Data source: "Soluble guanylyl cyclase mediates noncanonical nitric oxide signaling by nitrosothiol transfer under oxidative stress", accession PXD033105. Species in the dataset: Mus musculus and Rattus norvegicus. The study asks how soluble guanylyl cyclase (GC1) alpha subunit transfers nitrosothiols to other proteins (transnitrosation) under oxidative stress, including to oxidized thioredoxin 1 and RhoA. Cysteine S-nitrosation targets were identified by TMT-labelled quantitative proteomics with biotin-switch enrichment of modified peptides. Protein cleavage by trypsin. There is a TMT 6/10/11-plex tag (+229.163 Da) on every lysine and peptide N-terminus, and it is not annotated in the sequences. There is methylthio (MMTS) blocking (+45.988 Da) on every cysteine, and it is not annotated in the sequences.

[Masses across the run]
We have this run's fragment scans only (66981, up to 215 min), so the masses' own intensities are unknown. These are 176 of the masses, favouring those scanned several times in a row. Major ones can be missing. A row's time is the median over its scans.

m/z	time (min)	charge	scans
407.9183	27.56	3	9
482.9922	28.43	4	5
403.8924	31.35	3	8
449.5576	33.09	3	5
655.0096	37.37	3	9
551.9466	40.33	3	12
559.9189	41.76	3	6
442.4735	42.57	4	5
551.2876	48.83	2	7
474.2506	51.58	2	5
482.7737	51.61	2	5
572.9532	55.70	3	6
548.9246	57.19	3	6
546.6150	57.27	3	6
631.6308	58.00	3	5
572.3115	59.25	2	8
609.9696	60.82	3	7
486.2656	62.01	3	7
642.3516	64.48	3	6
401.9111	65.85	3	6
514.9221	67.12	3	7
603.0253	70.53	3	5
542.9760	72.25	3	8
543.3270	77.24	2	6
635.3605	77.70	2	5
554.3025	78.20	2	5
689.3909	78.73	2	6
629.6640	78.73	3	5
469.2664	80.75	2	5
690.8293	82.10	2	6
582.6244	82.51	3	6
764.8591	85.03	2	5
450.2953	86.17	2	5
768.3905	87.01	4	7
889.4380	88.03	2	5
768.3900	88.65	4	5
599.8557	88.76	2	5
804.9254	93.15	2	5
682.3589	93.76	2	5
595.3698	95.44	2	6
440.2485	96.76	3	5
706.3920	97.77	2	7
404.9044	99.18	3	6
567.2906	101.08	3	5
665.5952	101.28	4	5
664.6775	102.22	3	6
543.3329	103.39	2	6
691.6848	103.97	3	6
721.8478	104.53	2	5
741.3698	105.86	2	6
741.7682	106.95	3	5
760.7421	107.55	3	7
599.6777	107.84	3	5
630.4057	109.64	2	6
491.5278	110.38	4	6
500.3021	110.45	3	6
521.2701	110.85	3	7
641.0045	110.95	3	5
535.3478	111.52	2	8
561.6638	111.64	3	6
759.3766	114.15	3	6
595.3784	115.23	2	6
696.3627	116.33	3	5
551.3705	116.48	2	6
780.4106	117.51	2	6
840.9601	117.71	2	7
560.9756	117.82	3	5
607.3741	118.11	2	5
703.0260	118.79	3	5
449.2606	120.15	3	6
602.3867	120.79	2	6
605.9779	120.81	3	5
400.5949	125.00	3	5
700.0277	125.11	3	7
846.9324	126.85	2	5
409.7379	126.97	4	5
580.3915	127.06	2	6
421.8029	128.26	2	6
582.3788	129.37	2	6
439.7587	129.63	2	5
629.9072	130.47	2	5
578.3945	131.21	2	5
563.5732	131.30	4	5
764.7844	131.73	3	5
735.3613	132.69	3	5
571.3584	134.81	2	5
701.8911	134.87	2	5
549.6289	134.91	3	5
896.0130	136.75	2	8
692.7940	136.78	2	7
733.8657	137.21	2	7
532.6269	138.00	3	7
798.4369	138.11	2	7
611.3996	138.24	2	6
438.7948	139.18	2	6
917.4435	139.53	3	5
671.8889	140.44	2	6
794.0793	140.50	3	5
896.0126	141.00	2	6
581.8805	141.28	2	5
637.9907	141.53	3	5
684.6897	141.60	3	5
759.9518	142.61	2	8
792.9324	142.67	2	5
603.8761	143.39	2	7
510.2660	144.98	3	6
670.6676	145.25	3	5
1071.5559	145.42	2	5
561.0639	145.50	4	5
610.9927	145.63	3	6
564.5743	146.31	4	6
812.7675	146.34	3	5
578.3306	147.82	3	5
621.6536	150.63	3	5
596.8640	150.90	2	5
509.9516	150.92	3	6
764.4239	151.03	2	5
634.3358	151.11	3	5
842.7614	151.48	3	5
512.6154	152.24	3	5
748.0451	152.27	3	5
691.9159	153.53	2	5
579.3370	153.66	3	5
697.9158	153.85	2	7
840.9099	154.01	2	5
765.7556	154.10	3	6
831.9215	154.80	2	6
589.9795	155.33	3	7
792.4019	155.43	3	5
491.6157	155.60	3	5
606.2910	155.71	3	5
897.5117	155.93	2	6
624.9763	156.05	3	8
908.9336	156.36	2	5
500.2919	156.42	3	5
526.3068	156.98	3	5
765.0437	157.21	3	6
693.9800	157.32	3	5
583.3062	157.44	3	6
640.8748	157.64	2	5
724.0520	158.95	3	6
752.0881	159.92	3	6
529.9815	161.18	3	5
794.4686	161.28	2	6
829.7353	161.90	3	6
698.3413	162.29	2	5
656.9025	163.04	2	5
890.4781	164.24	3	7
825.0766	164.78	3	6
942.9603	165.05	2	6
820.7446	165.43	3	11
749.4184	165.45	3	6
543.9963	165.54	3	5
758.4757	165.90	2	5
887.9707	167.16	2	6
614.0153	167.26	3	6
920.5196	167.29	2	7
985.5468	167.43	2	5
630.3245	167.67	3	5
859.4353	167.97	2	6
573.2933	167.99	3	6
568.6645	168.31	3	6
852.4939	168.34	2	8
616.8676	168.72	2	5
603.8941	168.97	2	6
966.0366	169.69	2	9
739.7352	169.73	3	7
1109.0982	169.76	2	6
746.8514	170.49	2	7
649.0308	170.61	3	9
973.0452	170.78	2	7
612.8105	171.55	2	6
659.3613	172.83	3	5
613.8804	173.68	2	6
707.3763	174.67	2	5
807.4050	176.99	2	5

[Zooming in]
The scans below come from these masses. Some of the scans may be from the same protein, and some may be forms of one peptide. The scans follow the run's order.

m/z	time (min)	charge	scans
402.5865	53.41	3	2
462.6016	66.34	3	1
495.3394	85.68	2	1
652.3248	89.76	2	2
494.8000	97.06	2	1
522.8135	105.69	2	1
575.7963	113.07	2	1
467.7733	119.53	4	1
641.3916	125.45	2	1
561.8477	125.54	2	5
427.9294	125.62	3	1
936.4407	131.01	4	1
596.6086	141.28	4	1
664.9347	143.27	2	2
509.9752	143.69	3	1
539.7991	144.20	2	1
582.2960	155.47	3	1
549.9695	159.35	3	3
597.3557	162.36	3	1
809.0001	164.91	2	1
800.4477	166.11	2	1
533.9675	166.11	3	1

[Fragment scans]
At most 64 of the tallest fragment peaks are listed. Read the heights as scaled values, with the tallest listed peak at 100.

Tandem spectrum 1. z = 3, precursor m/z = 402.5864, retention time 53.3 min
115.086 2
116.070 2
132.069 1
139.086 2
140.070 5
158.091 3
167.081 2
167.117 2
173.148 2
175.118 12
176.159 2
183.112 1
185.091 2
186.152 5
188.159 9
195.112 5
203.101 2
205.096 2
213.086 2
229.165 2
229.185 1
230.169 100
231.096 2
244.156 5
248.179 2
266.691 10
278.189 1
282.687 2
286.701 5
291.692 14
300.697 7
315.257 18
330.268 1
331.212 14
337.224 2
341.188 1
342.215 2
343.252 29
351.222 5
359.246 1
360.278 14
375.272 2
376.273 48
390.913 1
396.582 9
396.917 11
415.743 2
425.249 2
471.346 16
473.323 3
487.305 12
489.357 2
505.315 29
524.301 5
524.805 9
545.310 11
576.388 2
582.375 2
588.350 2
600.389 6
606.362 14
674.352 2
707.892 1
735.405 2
Candidate sequences: {"TVGLTEK": "80%", "ITGVTEK": "10%"}
From: a variant or close relative of Kinesin family member 4A (Kif4a, E9PSJ3, Rattus norvegicus), if the peptide is right
Ion assignments (first sequence): 230.169 whole tag, 244.156 y(2)-H2O^2, 351.222 y(4)-H2O^2, 359.246 y(1)-NH3, 376.273 y(1), 396.582 precursor-H2O^3, 396.917 precursor-H2O^3 M+1, 487.305 b(3), 505.315 y(2), 582.375 b(4)-H2O, 588.350 y(3)-H2O, 600.389 b(4), 606.362 y(3)

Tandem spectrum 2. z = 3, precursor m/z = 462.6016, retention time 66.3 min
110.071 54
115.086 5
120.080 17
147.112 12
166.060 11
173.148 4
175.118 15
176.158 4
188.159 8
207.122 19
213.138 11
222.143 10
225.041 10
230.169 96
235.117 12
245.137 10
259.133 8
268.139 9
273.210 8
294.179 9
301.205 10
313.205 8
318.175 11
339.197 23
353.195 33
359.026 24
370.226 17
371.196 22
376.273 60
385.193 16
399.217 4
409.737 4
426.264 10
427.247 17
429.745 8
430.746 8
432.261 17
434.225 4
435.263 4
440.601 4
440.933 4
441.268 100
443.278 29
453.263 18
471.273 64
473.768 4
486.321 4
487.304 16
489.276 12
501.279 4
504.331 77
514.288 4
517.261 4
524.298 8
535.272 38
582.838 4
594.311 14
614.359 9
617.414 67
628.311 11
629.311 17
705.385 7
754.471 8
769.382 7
Candidate sequences: {"M(ox)GTPHLQK": "99%"}
From: Dynamin-2 (Dnm2, P39052, Rattus norvegicus) (or a close relative)
Ion assignments: 110.071 immonium H, 230.169 whole tag, 370.226 b(2)-CH4SO, 376.273 y(1), 385.193 b(5)^2, 426.264 y(5)^2, 434.225 b(2), 441.268 precursor-CH4SO^3, 471.273 b(3)-CH4SO, 486.321 y(2)-H2O, 487.304 y(2)-NH3, 504.331 y(2), 517.261 b(3)-H2O, 535.272 b(3), 617.414 y(3), 705.385 b(5)-CH4SO, 754.471 y(4), 769.382 b(5)

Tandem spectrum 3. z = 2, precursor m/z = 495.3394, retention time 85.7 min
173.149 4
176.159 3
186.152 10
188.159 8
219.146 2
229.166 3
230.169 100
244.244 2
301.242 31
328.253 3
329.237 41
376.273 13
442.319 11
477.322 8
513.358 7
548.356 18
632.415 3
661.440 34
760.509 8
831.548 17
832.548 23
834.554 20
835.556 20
Candidate sequences: none found

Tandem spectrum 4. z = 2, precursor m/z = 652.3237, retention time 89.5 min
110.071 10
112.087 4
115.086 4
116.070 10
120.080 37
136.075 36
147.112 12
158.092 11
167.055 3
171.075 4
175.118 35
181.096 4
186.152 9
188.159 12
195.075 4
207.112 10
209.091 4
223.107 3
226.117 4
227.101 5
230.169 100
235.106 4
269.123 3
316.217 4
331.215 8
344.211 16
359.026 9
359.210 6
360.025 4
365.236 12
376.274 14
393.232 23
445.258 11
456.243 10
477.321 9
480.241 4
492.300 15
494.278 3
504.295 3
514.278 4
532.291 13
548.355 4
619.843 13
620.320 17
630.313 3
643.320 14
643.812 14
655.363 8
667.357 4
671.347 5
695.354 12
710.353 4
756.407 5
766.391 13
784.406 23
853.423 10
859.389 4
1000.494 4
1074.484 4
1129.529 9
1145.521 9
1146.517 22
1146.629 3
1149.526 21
Candidate sequences: {"NTSYASFER": "99%"}
From: Death-associated protein kinase 3 (Dapk3, O88764, Rattus norvegicus)
Ion assignments: 112.087 immonium R-NH3, 120.080 immonium F, 136.075 immonium Y, 158.092 y(1)-NH3, 175.118 y(1), 230.169 whole tag, 316.217 a(1), 344.211 b(1), 445.258 b(2), 504.295 a(3), 514.278 b(3)-H2O, 532.291 b(3), 643.320 precursor-H2O^2, 643.812 precursor-NH3^2, 667.357 a(4), 695.354 b(4), 766.391 b(5), 853.423 b(6), 859.389 y(7), 1000.494 b(7), 1129.529 b(8)

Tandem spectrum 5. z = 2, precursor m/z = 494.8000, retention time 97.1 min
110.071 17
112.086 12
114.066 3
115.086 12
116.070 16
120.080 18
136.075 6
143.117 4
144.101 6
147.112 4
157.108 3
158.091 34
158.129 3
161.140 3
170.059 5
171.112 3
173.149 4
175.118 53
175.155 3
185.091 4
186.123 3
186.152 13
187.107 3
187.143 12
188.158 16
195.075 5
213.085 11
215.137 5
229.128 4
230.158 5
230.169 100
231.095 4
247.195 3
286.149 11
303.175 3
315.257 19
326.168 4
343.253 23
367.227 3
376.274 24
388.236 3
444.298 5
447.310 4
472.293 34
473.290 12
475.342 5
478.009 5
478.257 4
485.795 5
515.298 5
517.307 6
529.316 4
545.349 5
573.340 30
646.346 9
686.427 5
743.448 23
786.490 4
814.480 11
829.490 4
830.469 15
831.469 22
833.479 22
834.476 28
Candidate sequences: {"LETLGAR": "99%"}
From: Kinesin-like protein KIFC1 (Kifc1, Q5XI63, Rattus norvegicus)
Ion assignments: 112.086 immonium R-NH3, 157.108 y(1)-H2O, 158.091 y(1)-NH3, 175.118 y(1), 229.128 y(2)-NH3, 230.169 whole tag, 286.149 y(3)-NH3, 303.175 y(3), 315.257 a(1), 343.253 b(1), 444.298 a(2), 472.293 b(2), 485.795 precursor-H2O^2, 517.307 y(5), 545.349 a(3), 573.340 b(3), 646.346 y(6), 686.427 b(4), 743.448 b(5), 786.490 a(6), 814.480 b(6)

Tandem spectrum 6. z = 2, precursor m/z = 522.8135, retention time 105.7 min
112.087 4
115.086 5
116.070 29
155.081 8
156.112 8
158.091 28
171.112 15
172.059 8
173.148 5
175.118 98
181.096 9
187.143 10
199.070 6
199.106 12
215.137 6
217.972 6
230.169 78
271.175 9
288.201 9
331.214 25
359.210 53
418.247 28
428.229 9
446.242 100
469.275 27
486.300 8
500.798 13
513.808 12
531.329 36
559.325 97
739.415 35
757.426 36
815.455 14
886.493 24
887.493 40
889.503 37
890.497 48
Candidate sequences: {"ESLPTLR": "95%"}
From: Dynamin-2 (Dnm2, P39052, Rattus norvegicus)
Ion assignments: 112.087 immonium R-NH3, 158.091 y(1)-NH3, 171.112 internal PT-CO, 175.118 y(1), 181.096 internal PT-H2O, 187.143 internal TL-CO, 199.106 internal PT, 215.137 internal TL, 230.169 whole tag, 271.175 y(2)-NH3, 288.201 y(2), 331.214 a(1), 359.210 b(1), 418.247 a(2), 428.229 b(2)-H2O, 446.242 b(2), 469.275 y(4)-NH3, 486.300 y(4), 513.808 precursor-H2O^2, 531.329 a(3), 559.325 b(3), 739.415 b(5)-H2O, 757.426 b(5)

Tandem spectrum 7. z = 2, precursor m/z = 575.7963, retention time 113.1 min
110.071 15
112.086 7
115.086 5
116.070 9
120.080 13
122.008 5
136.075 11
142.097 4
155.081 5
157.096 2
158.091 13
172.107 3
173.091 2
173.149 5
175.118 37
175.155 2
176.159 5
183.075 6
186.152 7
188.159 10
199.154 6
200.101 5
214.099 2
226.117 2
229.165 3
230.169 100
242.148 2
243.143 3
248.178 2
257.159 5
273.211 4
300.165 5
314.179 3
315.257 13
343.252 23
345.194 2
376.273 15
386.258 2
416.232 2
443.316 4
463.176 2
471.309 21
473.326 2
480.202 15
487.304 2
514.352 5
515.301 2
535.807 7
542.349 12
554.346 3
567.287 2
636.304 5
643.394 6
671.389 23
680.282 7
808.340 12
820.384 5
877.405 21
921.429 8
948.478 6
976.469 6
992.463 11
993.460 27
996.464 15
Candidate sequences: {"LQAECGVR": "99%"}
From: Death-associated protein kinase 3 (Dapk3, O88764, Rattus norvegicus)
Ion assignments: 112.086 immonium R-NH3, 158.091 y(1)-NH3, 175.118 y(1), 230.169 whole tag, 257.159 y(2)-NH3, 314.179 y(3)-NH3, 315.257 a(1), 343.252 b(1), 443.316 a(2), 463.176 y(4)-NH3, 471.309 b(2), 480.202 y(4), 514.352 a(3), 542.349 b(3), 567.287 precursor-NH3^2, 643.394 a(4), 671.389 b(4), 680.282 y(6), 808.340 y(7), 820.384 b(5), 877.405 b(6), 948.478 a(7), 976.469 b(7)

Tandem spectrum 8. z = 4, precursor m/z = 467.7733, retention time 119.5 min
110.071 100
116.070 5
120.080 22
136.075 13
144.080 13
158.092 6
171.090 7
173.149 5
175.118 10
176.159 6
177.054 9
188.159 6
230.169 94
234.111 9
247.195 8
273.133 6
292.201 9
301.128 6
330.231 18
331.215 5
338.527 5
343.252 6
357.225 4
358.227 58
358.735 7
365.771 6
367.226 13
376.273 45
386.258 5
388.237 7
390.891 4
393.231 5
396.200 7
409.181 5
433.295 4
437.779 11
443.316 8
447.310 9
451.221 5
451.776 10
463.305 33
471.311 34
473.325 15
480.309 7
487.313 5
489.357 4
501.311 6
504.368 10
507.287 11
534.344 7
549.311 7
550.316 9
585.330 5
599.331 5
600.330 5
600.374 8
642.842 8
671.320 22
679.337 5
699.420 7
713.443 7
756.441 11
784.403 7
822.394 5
Candidate sequences: {"QILDGVHYLHSK": "99%"}
From: Death-associated protein kinase 3 (Dapk3, O88764, Rattus norvegicus)
Ion assignments: 110.071 immonium H, 136.075 immonium Y, 230.169 whole tag, 273.133 internal HY-CO, 301.128 internal HY, 330.231 a(1), 338.527 y(6)^3, 357.225 y(4)^2, 358.227 b(1), 376.273 y(1), 409.181 internal DGVH, 443.316 a(2), 463.305 y(2), 471.311 b(2), 507.287 y(6)^2, 585.330 y(8)^2, 642.842 y(9)^2, 699.420 b(4), 713.443 y(4), 756.441 b(5)

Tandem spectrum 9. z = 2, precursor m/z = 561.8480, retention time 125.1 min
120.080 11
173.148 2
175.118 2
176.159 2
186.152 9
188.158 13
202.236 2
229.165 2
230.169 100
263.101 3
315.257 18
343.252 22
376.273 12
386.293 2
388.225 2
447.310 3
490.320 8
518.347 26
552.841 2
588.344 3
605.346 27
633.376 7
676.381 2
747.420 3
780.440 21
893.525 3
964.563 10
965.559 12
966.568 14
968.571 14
Candidate sequences: unassigned

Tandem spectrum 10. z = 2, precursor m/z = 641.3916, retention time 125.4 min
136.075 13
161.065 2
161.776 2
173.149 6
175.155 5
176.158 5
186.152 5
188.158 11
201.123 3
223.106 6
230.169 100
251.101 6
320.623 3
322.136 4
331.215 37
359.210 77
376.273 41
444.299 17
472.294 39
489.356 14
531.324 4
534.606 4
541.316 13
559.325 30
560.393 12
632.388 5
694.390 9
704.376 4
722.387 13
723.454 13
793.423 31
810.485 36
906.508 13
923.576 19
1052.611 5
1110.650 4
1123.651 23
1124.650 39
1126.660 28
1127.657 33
Candidate sequences: {"EISYAIK": "99%"}
From: Dynamin-2 (Dnm2, P39052, Rattus norvegicus) (or a close relative)
Ion assignments: 136.075 immonium Y, 201.123 internal IS, 223.106 internal SY-CO, 230.169 whole tag, 251.101 internal SY, 322.136 internal SYA, 331.215 a(1), 359.210 b(1), 376.273 y(1), 444.299 a(2), 472.294 b(2), 489.356 y(2), 541.316 b(3)-H2O, 559.325 b(3), 560.393 y(3), 632.388 precursor-H2O^2, 694.390 a(4), 704.376 b(4)-H2O, 722.387 b(4), 723.454 y(4), 793.423 b(5), 810.485 y(5), 906.508 b(6), 923.576 y(6)

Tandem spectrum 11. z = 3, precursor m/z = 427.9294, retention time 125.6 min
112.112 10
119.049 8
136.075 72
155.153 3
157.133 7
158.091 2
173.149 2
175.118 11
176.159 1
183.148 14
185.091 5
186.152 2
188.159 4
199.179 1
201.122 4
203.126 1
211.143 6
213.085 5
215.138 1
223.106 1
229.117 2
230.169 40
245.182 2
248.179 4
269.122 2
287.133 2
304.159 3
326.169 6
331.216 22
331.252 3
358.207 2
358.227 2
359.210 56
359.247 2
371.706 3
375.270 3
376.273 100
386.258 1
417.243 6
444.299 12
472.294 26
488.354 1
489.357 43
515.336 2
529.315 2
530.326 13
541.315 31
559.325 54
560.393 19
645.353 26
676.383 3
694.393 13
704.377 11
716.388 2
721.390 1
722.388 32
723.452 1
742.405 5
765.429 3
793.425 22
Same neutral mass as scan 10, at another charge and at about the same time. The peaks in common include that scan's b(2), b(3), b(4), b(5), y(1), y(2), y(3) and y(4).
Candidate sequences: {"EISYAIK": "99%"}
From: Dynamin-2 (Dnm2, P39052, Rattus norvegicus) (or a close relative)
Ion assignments: 136.075 immonium Y, 201.122 internal IS, 230.169 whole tag, 245.182 y(2)^2, 331.216 a(1), 359.210 b(1), 359.247 y(1)-NH3, 376.273 y(1), 444.299 a(2), 472.294 b(2), 489.357 y(2), 541.315 b(3)-H2O, 559.325 b(3), 560.393 y(3), 694.393 a(4), 704.377 b(4)-H2O, 722.388 b(4), 723.452 y(4), 765.429 a(5), 793.425 b(5)

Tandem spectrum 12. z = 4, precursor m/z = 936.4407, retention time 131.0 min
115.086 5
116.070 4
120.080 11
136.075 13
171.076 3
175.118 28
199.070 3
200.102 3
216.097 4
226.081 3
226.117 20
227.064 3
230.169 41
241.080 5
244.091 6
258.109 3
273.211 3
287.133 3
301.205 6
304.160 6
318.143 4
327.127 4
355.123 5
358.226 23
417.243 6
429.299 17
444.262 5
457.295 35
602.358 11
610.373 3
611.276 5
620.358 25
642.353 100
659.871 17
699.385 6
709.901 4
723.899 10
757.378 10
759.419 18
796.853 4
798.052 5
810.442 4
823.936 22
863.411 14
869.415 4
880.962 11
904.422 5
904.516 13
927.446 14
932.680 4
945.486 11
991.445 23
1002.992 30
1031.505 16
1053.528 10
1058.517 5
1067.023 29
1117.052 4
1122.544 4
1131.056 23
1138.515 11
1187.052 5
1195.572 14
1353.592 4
Candidate sequences: {"AGVYPEKDQAENEDGAQENTFSM(ox)DPQLER": "99%"}
From: Dynamin-2 (Dnm2, P39052, Rattus norvegicus)
Ion assignments: 120.080 immonium F, 136.075 immonium Y, 175.118 y(1), 200.102 internal QA, 216.097 internal NT, 226.117 internal PQ, 230.169 whole tag, 244.091 internal DQ, 258.109 internal QE, 273.211 a(1), 287.133 y(2)-NH3, 301.205 b(1), 304.160 y(2), 358.226 b(2), 417.243 y(3), 429.299 a(3), 457.295 b(3), 602.358 b(7)^2, 611.276 y(10)-H2O^2, 620.358 b(4), 642.353 y(5), 659.871 b(8)^2, 699.385 internal PEKD, 723.899 b(9)^2, 757.378 y(6), 759.419 b(10)^2, 796.853 y(13)-H2O^2, 823.936 b(11)^2, 880.962 b(12)^2, 904.422 y(7), 927.446 y(8)-CH4SO, 945.486 b(13)^2, 991.445 y(8), 1002.992 b(14)^2, 1031.505 b(15)^2, 1058.517 b(16)-NH3^2, 1067.023 b(16)^2, 1122.544 b(17)-NH3^2, 1131.056 b(17)^2, 1138.515 y(9), 1187.052 b(18)-NH3^2, 1195.572 b(18)^2, 1353.592 y(11)

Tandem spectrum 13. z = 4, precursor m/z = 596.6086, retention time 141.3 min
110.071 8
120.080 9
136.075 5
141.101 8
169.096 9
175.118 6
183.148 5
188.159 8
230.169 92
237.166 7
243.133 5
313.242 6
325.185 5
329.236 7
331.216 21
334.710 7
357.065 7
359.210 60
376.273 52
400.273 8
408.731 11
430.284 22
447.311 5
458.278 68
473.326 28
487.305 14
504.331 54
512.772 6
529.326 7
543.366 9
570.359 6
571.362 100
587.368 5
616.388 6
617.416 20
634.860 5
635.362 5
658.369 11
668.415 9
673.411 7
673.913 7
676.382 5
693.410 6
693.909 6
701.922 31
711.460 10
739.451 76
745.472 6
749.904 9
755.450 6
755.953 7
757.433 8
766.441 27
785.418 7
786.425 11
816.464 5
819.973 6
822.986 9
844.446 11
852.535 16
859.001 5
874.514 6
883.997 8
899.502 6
Candidate sequences: {"EVLPALEGNKEQIQK": "99%"}
From: Prefoldin subunit 2 (Pfdn2, B0BN18, Rattus norvegicus)
Ion assignments: 141.101 internal PA-CO, 169.096 internal PA, 230.169 whole tag, 243.133 internal LE, 331.216 a(1), 359.210 b(1), 376.273 y(1), 430.284 a(2), 458.278 b(2), 487.305 y(2)-NH3, 504.331 y(2), 529.326 internal GNK, 543.366 a(3), 571.362 b(3), 616.388 y(6)^2, 617.416 y(3), 658.369 internal EGNK, 668.415 b(4), 673.411 y(7)^2, 673.913 y(7)^2 M+1, 693.410 y(8)-NH3^2, 693.909 y(8)-NH3^2 M+1, 701.922 y(8)^2, 711.460 a(5), 739.451 b(5), 745.472 y(4), 755.450 b(10)^2, 755.953 b(10)^2 M+1, 757.433 y(9)-H2O^2, 766.441 y(9)^2, 819.973 b(11)^2, 822.986 y(10)^2, 852.535 b(6), 874.514 y(5), 883.997 b(12)^2

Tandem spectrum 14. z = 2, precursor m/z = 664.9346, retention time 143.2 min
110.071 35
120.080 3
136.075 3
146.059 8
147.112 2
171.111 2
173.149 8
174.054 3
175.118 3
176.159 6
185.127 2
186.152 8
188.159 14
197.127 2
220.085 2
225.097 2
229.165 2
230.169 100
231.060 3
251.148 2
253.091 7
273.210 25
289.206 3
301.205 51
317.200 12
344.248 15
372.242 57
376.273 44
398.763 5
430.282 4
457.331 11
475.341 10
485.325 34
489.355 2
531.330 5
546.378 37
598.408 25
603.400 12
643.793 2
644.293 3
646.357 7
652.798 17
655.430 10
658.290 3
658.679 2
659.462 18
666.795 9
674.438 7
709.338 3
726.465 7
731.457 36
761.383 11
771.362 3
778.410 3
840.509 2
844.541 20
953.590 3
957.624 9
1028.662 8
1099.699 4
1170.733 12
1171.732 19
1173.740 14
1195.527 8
Candidate sequences: {"AALLGAGGLK": "99%"}
From: Death-associated protein kinase 3 (Dapk3, O88764, Rattus norvegicus)
Ion assignments: 171.111 internal LG, 185.127 internal AL, 230.169 whole tag, 273.210 a(1), 301.205 b(1), 344.248 a(2), 372.242 b(2), 376.273 y(1), 457.331 a(3), 485.325 b(3), 489.355 y(2), 546.378 y(3), 598.408 b(4), 603.400 y(4), 655.430 b(5), 674.438 y(5), 726.465 b(6), 731.457 y(6), 840.509 b(8), 844.541 y(7), 953.590 b(9), 957.624 y(8), 1028.662 y(9)

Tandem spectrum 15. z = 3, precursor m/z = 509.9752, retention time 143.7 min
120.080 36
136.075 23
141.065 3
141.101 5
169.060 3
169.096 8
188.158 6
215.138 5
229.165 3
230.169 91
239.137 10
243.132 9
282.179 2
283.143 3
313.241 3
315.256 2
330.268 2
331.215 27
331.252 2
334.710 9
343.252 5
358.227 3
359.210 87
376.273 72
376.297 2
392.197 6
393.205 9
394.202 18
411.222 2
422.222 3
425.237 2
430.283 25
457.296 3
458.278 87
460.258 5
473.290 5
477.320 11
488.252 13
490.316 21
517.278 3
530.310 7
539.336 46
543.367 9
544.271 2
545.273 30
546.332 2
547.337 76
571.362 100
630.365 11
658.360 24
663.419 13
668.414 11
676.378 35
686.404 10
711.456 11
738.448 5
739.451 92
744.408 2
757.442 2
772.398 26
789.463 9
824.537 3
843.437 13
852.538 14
Relative to scan 13, the neutral mass is about 855.50 Da lighter. Recurring here: scan 13's b(1), b(2), b(3), b(4), b(5), b(6) and y(1).
Candidate sequences: {"EVLPALEGNK": "99%"}
From: Prefoldin subunit 2 (Pfdn2, B0BN18, Rattus norvegicus)
Ion assignments: 141.101 internal PA-CO, 169.096 internal PA, 215.138 internal LE-CO, 230.169 whole tag, 243.132 internal LE, 282.179 internal LPA, 331.215 a(1), 359.210 b(1), 376.273 y(1), 411.222 internal PALE, 430.283 a(2), 458.278 b(2), 473.290 y(2)-NH3, 490.316 y(2), 530.310 y(3)-NH3, 543.367 a(3), 547.337 y(3), 571.362 b(3), 668.414 b(4), 676.378 y(4), 711.456 a(5), 739.451 b(5), 789.463 y(5), 824.537 a(6), 852.538 b(6)
Looks chimeric with: EEGLNAFYK/3 at m/z 510.28, with 488.252 b(2), 539.336 y(2), 545.273 b(3), 658.360 b(4), 686.404 y(3), 757.442 y(4), 772.398 b(5), 843.437 b(6)

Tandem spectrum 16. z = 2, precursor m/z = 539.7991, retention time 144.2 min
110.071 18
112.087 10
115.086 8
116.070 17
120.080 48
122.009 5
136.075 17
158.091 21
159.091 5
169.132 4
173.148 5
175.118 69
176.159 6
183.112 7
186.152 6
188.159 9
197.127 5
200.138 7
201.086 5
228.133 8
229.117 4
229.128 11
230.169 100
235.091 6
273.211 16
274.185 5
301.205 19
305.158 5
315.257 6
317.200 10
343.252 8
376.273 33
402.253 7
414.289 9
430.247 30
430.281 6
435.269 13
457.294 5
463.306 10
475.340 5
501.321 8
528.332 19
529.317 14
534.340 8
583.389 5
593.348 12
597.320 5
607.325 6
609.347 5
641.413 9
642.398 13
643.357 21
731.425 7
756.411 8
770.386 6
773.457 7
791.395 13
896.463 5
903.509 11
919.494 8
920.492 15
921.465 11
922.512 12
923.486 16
Candidate sequences: {"AEVLCLR": "80%"}
From: Kinesin-like protein KIFC1 (Kifc1, Q5XI63, Rattus norvegicus), if the peptide is right
Ion assignments: 112.087 immonium R-NH3, 158.091 y(1)-NH3, 175.118 y(1), 230.169 whole tag, 273.211 a(1), 301.205 b(1), 402.253 a(2), 430.247 b(2), 501.321 a(3), 529.317 b(3), 642.398 b(4), 791.395 b(5)

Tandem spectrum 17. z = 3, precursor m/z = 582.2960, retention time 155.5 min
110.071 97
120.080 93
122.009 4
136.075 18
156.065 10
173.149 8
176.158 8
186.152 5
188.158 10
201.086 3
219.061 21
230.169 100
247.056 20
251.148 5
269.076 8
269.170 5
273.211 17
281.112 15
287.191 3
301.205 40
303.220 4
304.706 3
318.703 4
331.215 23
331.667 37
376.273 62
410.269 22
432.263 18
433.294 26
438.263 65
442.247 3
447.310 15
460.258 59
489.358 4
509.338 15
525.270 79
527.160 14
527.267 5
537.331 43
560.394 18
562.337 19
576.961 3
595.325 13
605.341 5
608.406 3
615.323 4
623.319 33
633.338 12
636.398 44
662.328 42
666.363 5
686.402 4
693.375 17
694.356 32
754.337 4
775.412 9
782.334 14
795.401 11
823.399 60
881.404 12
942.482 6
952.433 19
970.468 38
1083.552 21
Candidate sequences: {"TEYAEFLHCK": "99%"}
From: Dynamin-2 (Dnm2, P39052, Rattus norvegicus) (or a close relative)
Ion assignments: 110.071 immonium H, 120.080 immonium F, 136.075 immonium Y, 201.086 internal AE, 230.169 whole tag, 251.148 internal LH, 303.220 a(1), 331.215 b(1), 331.667 y(3)^2, 376.273 y(1), 432.263 a(2), 442.247 b(2)-H2O, 460.258 b(2), 525.270 y(2), 595.325 a(3), 623.319 b(3), 662.328 y(3), 666.363 a(4), 694.356 b(4), 775.412 y(4), 795.401 a(5), 823.399 b(5), 970.468 b(6), 1083.552 b(7)

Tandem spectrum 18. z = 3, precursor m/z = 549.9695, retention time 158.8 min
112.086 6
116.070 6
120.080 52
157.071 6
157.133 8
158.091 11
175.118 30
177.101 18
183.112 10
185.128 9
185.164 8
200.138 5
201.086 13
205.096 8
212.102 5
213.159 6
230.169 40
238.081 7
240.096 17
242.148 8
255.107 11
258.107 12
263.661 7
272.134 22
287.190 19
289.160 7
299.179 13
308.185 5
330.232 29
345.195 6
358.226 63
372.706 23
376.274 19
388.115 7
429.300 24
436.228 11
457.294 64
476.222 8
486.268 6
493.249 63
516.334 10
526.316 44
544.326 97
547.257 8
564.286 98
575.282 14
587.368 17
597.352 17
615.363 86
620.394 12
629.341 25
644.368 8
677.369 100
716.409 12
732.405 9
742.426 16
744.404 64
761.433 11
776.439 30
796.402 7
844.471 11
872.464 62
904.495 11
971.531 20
Candidate sequences: {"GAVSAEQVIAGFNR": "99%"}
From: Prefoldin subunit 2 (Pfdn2, B0BN18, Rattus norvegicus)
Ion assignments: 112.086 immonium R-NH3, 120.080 immonium F, 157.133 internal IA-CO, 158.091 y(1)-NH3, 175.118 y(1), 177.101 internal GF-CO, 185.128 internal IA, 185.164 internal VI-CO, 201.086 internal AE, 205.096 internal GF, 213.159 internal VI, 230.169 whole tag, 240.096 internal EQ-H2O, 242.148 internal IAG, 258.107 internal EQ, 272.134 y(2)-NH3, 287.190 b(1), 289.160 y(2), 330.232 a(2), 358.226 b(2), 429.300 a(3), 436.228 y(3), 457.294 b(3), 476.222 y(4)-NH3, 493.249 y(4), 516.334 a(4), 526.316 b(4)-H2O, 544.326 b(4), 547.257 y(5)-NH3, 564.286 y(5), 587.368 a(5), 597.352 b(5)-H2O, 615.363 b(5), 677.369 y(6), 716.409 a(6), 744.404 b(6), 776.439 y(7), 844.471 a(7), 872.464 b(7), 904.495 y(8), 971.531 b(8)

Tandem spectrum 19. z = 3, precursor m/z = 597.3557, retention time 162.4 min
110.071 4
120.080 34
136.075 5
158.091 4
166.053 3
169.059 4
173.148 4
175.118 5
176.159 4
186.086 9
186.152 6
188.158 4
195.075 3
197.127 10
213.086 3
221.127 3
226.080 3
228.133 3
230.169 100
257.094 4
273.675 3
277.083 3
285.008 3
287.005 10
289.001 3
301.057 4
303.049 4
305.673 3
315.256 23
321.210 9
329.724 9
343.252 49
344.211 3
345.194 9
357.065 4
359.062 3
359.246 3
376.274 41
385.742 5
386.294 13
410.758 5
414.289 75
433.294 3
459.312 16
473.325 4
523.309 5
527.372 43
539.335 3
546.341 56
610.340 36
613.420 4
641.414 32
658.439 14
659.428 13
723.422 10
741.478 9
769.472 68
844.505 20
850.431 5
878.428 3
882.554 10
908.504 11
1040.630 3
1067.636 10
Candidate sequences: {"LALNQIGQISM(ox)K": "99%"}
From: Ribosome-recycling factor, mitochondrial (Mrrf, Q5RKI9, Rattus norvegicus)
Ion assignments: 158.091 internal GQ-CO, 186.086 internal GQ, 228.133 internal LN, 230.169 whole tag, 273.675 y(3)-CH4SO^2, 305.673 y(3)^2, 315.256 a(1), 343.252 b(1), 359.246 y(1)-NH3, 376.274 y(1), 386.294 a(2), 414.289 b(2), 459.312 y(2)-CH4SO, 523.309 y(2), 527.372 b(3), 546.341 y(3)-CH4SO, 610.340 y(3), 613.420 a(4), 641.414 b(4), 659.428 y(4)-CH4SO, 723.422 y(4), 741.478 a(5), 769.472 b(5), 844.505 y(6)-CH4SO, 882.554 b(6), 908.504 y(6), 1067.636 b(8)

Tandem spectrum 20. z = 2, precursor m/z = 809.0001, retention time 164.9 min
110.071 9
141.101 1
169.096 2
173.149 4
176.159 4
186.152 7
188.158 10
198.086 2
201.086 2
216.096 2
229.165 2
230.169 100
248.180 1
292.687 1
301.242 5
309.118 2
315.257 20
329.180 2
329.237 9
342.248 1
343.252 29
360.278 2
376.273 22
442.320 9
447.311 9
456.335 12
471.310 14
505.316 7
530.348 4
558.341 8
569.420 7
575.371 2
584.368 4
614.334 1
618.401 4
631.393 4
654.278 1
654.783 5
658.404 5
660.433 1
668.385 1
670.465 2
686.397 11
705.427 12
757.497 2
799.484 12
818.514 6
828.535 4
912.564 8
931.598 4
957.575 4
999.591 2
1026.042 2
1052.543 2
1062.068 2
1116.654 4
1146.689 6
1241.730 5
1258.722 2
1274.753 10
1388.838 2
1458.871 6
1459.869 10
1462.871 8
Candidate sequences: {"LQSQLLSIEK": "50%", "LQSQLLSLEK": "50%"}
From: Dynamin-2 (Dnm2, P39052, Rattus norvegicus) (or a close relative)
Ion assignments (first sequence): 230.169 whole tag, 315.257 a(1), 329.180 internal SQL, 343.252 b(1), 376.273 y(1), 471.310 b(2), 505.316 y(2), 530.348 a(3), 558.341 b(3), 618.401 y(3), 658.404 a(4), 668.385 b(4)-H2O, 686.397 b(4), 705.427 y(4), 799.484 b(5), 818.514 y(5), 912.564 b(6), 931.598 y(6), 999.591 b(7), 1146.689 y(8), 1241.730 b(9), 1274.753 y(9)

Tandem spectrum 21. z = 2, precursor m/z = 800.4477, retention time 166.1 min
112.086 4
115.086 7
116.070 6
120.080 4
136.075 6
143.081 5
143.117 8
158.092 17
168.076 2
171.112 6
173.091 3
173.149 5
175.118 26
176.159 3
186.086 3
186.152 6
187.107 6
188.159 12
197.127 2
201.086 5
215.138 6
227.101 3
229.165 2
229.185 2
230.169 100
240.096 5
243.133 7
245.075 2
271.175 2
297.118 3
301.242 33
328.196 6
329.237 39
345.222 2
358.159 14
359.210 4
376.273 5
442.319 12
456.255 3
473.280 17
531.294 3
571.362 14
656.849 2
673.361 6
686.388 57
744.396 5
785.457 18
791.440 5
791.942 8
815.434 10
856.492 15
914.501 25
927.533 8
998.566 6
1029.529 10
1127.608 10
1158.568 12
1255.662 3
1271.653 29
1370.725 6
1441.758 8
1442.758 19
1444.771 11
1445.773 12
Candidate sequences: {"VLEDVAAAEQGLR": "99%"}
From: Death-associated protein kinase 3 (Dapk3, O88764, Rattus norvegicus)
Ion assignments: 112.086 immonium R-NH3, 115.086 internal AA-CO, 143.081 internal AA, 143.117 internal VA-CO, 158.092 y(1)-NH3, 171.112 internal VA, 173.091 internal AE-CO, 175.118 y(1), 186.086 internal QG, 201.086 internal AE, 215.138 internal LE-CO, 230.169 whole tag, 243.133 internal LE, 245.075 internal ED, 271.175 y(2)-NH3, 301.242 a(1), 328.196 y(3)-NH3, 329.237 b(1), 345.222 y(3), 358.159 internal LED, 442.319 b(2), 456.255 y(4)-NH3, 473.280 y(4), 571.362 b(3), 673.361 y(6), 686.388 b(4), 744.396 y(7), 785.457 b(5), 791.440 precursor-H2O^2, 791.942 precursor-H2O^2 M+1, 815.434 y(8), 856.492 b(6), 914.501 y(9), 927.533 b(7), 998.566 b(8), 1029.529 y(10), 1127.608 b(9), 1158.568 y(11), 1255.662 b(10), 1271.653 y(12)

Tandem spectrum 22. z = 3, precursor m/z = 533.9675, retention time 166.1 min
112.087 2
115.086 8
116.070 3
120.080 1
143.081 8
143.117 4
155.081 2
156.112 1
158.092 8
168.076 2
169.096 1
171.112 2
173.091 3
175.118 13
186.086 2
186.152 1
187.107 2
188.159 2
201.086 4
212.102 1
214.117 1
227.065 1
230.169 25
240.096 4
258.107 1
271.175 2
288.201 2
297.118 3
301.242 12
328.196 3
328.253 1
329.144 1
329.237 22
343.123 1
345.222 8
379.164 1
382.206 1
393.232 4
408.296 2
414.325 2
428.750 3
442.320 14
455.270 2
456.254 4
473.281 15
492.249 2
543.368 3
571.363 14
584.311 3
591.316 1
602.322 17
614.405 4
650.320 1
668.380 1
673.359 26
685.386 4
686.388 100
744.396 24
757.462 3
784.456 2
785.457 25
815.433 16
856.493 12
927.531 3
The same neutral mass as scan 21, at another charge and at about the same time. The peaks in common include that scan's b(6), b(7), y(1), y(3), y(4), y(6), y(7) and y(8).
Candidate sequences: {"VLEDVAAAEQGLR": "99%"}
From: Death-associated protein kinase 3 (Dapk3, O88764, Rattus norvegicus)
Ion assignments: 112.087 immonium R-NH3, 115.086 internal AA-CO, 143.081 internal AA, 143.117 internal VA-CO, 158.092 y(1)-NH3, 171.112 internal VA, 173.091 internal AE-CO, 175.118 y(1), 186.086 internal QG, 201.086 internal AE, 214.117 internal AAA, 230.169 whole tag, 240.096 internal EQ-H2O, 258.107 internal EQ, 271.175 y(2)-NH3, 288.201 y(2), 301.242 a(1), 328.196 y(3)-NH3, 329.144 internal AEQ, 329.237 b(1), 345.222 y(3), 414.325 a(2), 442.320 b(2), 455.270 y(4)-H2O, 456.254 y(4)-NH3, 473.281 y(4), 543.368 a(3), 571.363 b(3), 584.311 y(5)-H2O, 602.322 y(5), 668.380 b(4)-H2O, 673.359 y(6), 686.388 b(4), 744.396 y(7), 757.462 a(5), 785.457 b(5), 815.433 y(8), 856.493 b(6), 927.531 b(7)

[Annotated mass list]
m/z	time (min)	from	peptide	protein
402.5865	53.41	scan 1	TVGLTEK (uncertain)	a variant or close relative of Kif4a, if the peptide is right
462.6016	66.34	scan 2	M(ox)GTPHLQK	Dnm2 (or a close relative)
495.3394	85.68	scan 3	unknown	-
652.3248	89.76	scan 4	NTSYASFER	Dapk3
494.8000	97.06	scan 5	LETLGAR	Kifc1
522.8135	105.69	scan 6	ESLPTLR	Dnm2
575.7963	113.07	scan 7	LQAECGVR	Dapk3
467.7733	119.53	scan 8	QILDGVHYLHSK	Dapk3
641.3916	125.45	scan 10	EISYAIK	Dnm2 (or a close relative)
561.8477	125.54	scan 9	unknown	-
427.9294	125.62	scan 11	EISYAIK	Dnm2 (or a close relative)
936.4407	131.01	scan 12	AGVYPEKDQAENEDGAQENTFSM(ox)DPQLER	Dnm2
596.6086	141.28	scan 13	EVLPALEGNKEQIQK	Pfdn2
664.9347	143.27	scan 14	AALLGAGGLK	Dapk3
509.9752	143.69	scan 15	EVLPALEGNK	Pfdn2
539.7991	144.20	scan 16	AEVLCLR (uncertain)	Kifc1, if the peptide is right
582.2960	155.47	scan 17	TEYAEFLHCK	Dnm2 (or a close relative)
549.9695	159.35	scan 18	GAVSAEQVIAGFNR	Pfdn2
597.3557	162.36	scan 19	LALNQIGQISM(ox)K	Mrrf
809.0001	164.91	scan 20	LQSQLLSIEK (I or L uncertain)	Dnm2 (or a close relative)
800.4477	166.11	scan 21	VLEDVAAAEQGLR	Dapk3
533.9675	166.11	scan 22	VLEDVAAAEQGLR	Dapk3

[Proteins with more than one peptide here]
- Scans 2, 6, 10, 11, 12, 17 and 20: 6 peptides of Dynamin-2 (Dnm2, P39052, Rattus norvegicus). These scans cover residues 78-87, 272-279, 291-297, 300-309, 387-393 and 623-651 of its 870 residues. 4 of the peptides could also come from a close relative.
- Scans 4, 7, 8, 14, 21 and 22: 5 peptides of Death-associated protein kinase 3 (Dapk3, O88764, Rattus norvegicus). These scans cover residues 122-133, 311-319, 323-335, 396-405 and 441-448 of its 448 residues.
- Scans 13, 15 and 18: 3 peptides of Prefoldin subunit 2 (Pfdn2, B0BN18, Rattus norvegicus). These scans cover residues 19-32 and 85-99 of its 154 residues.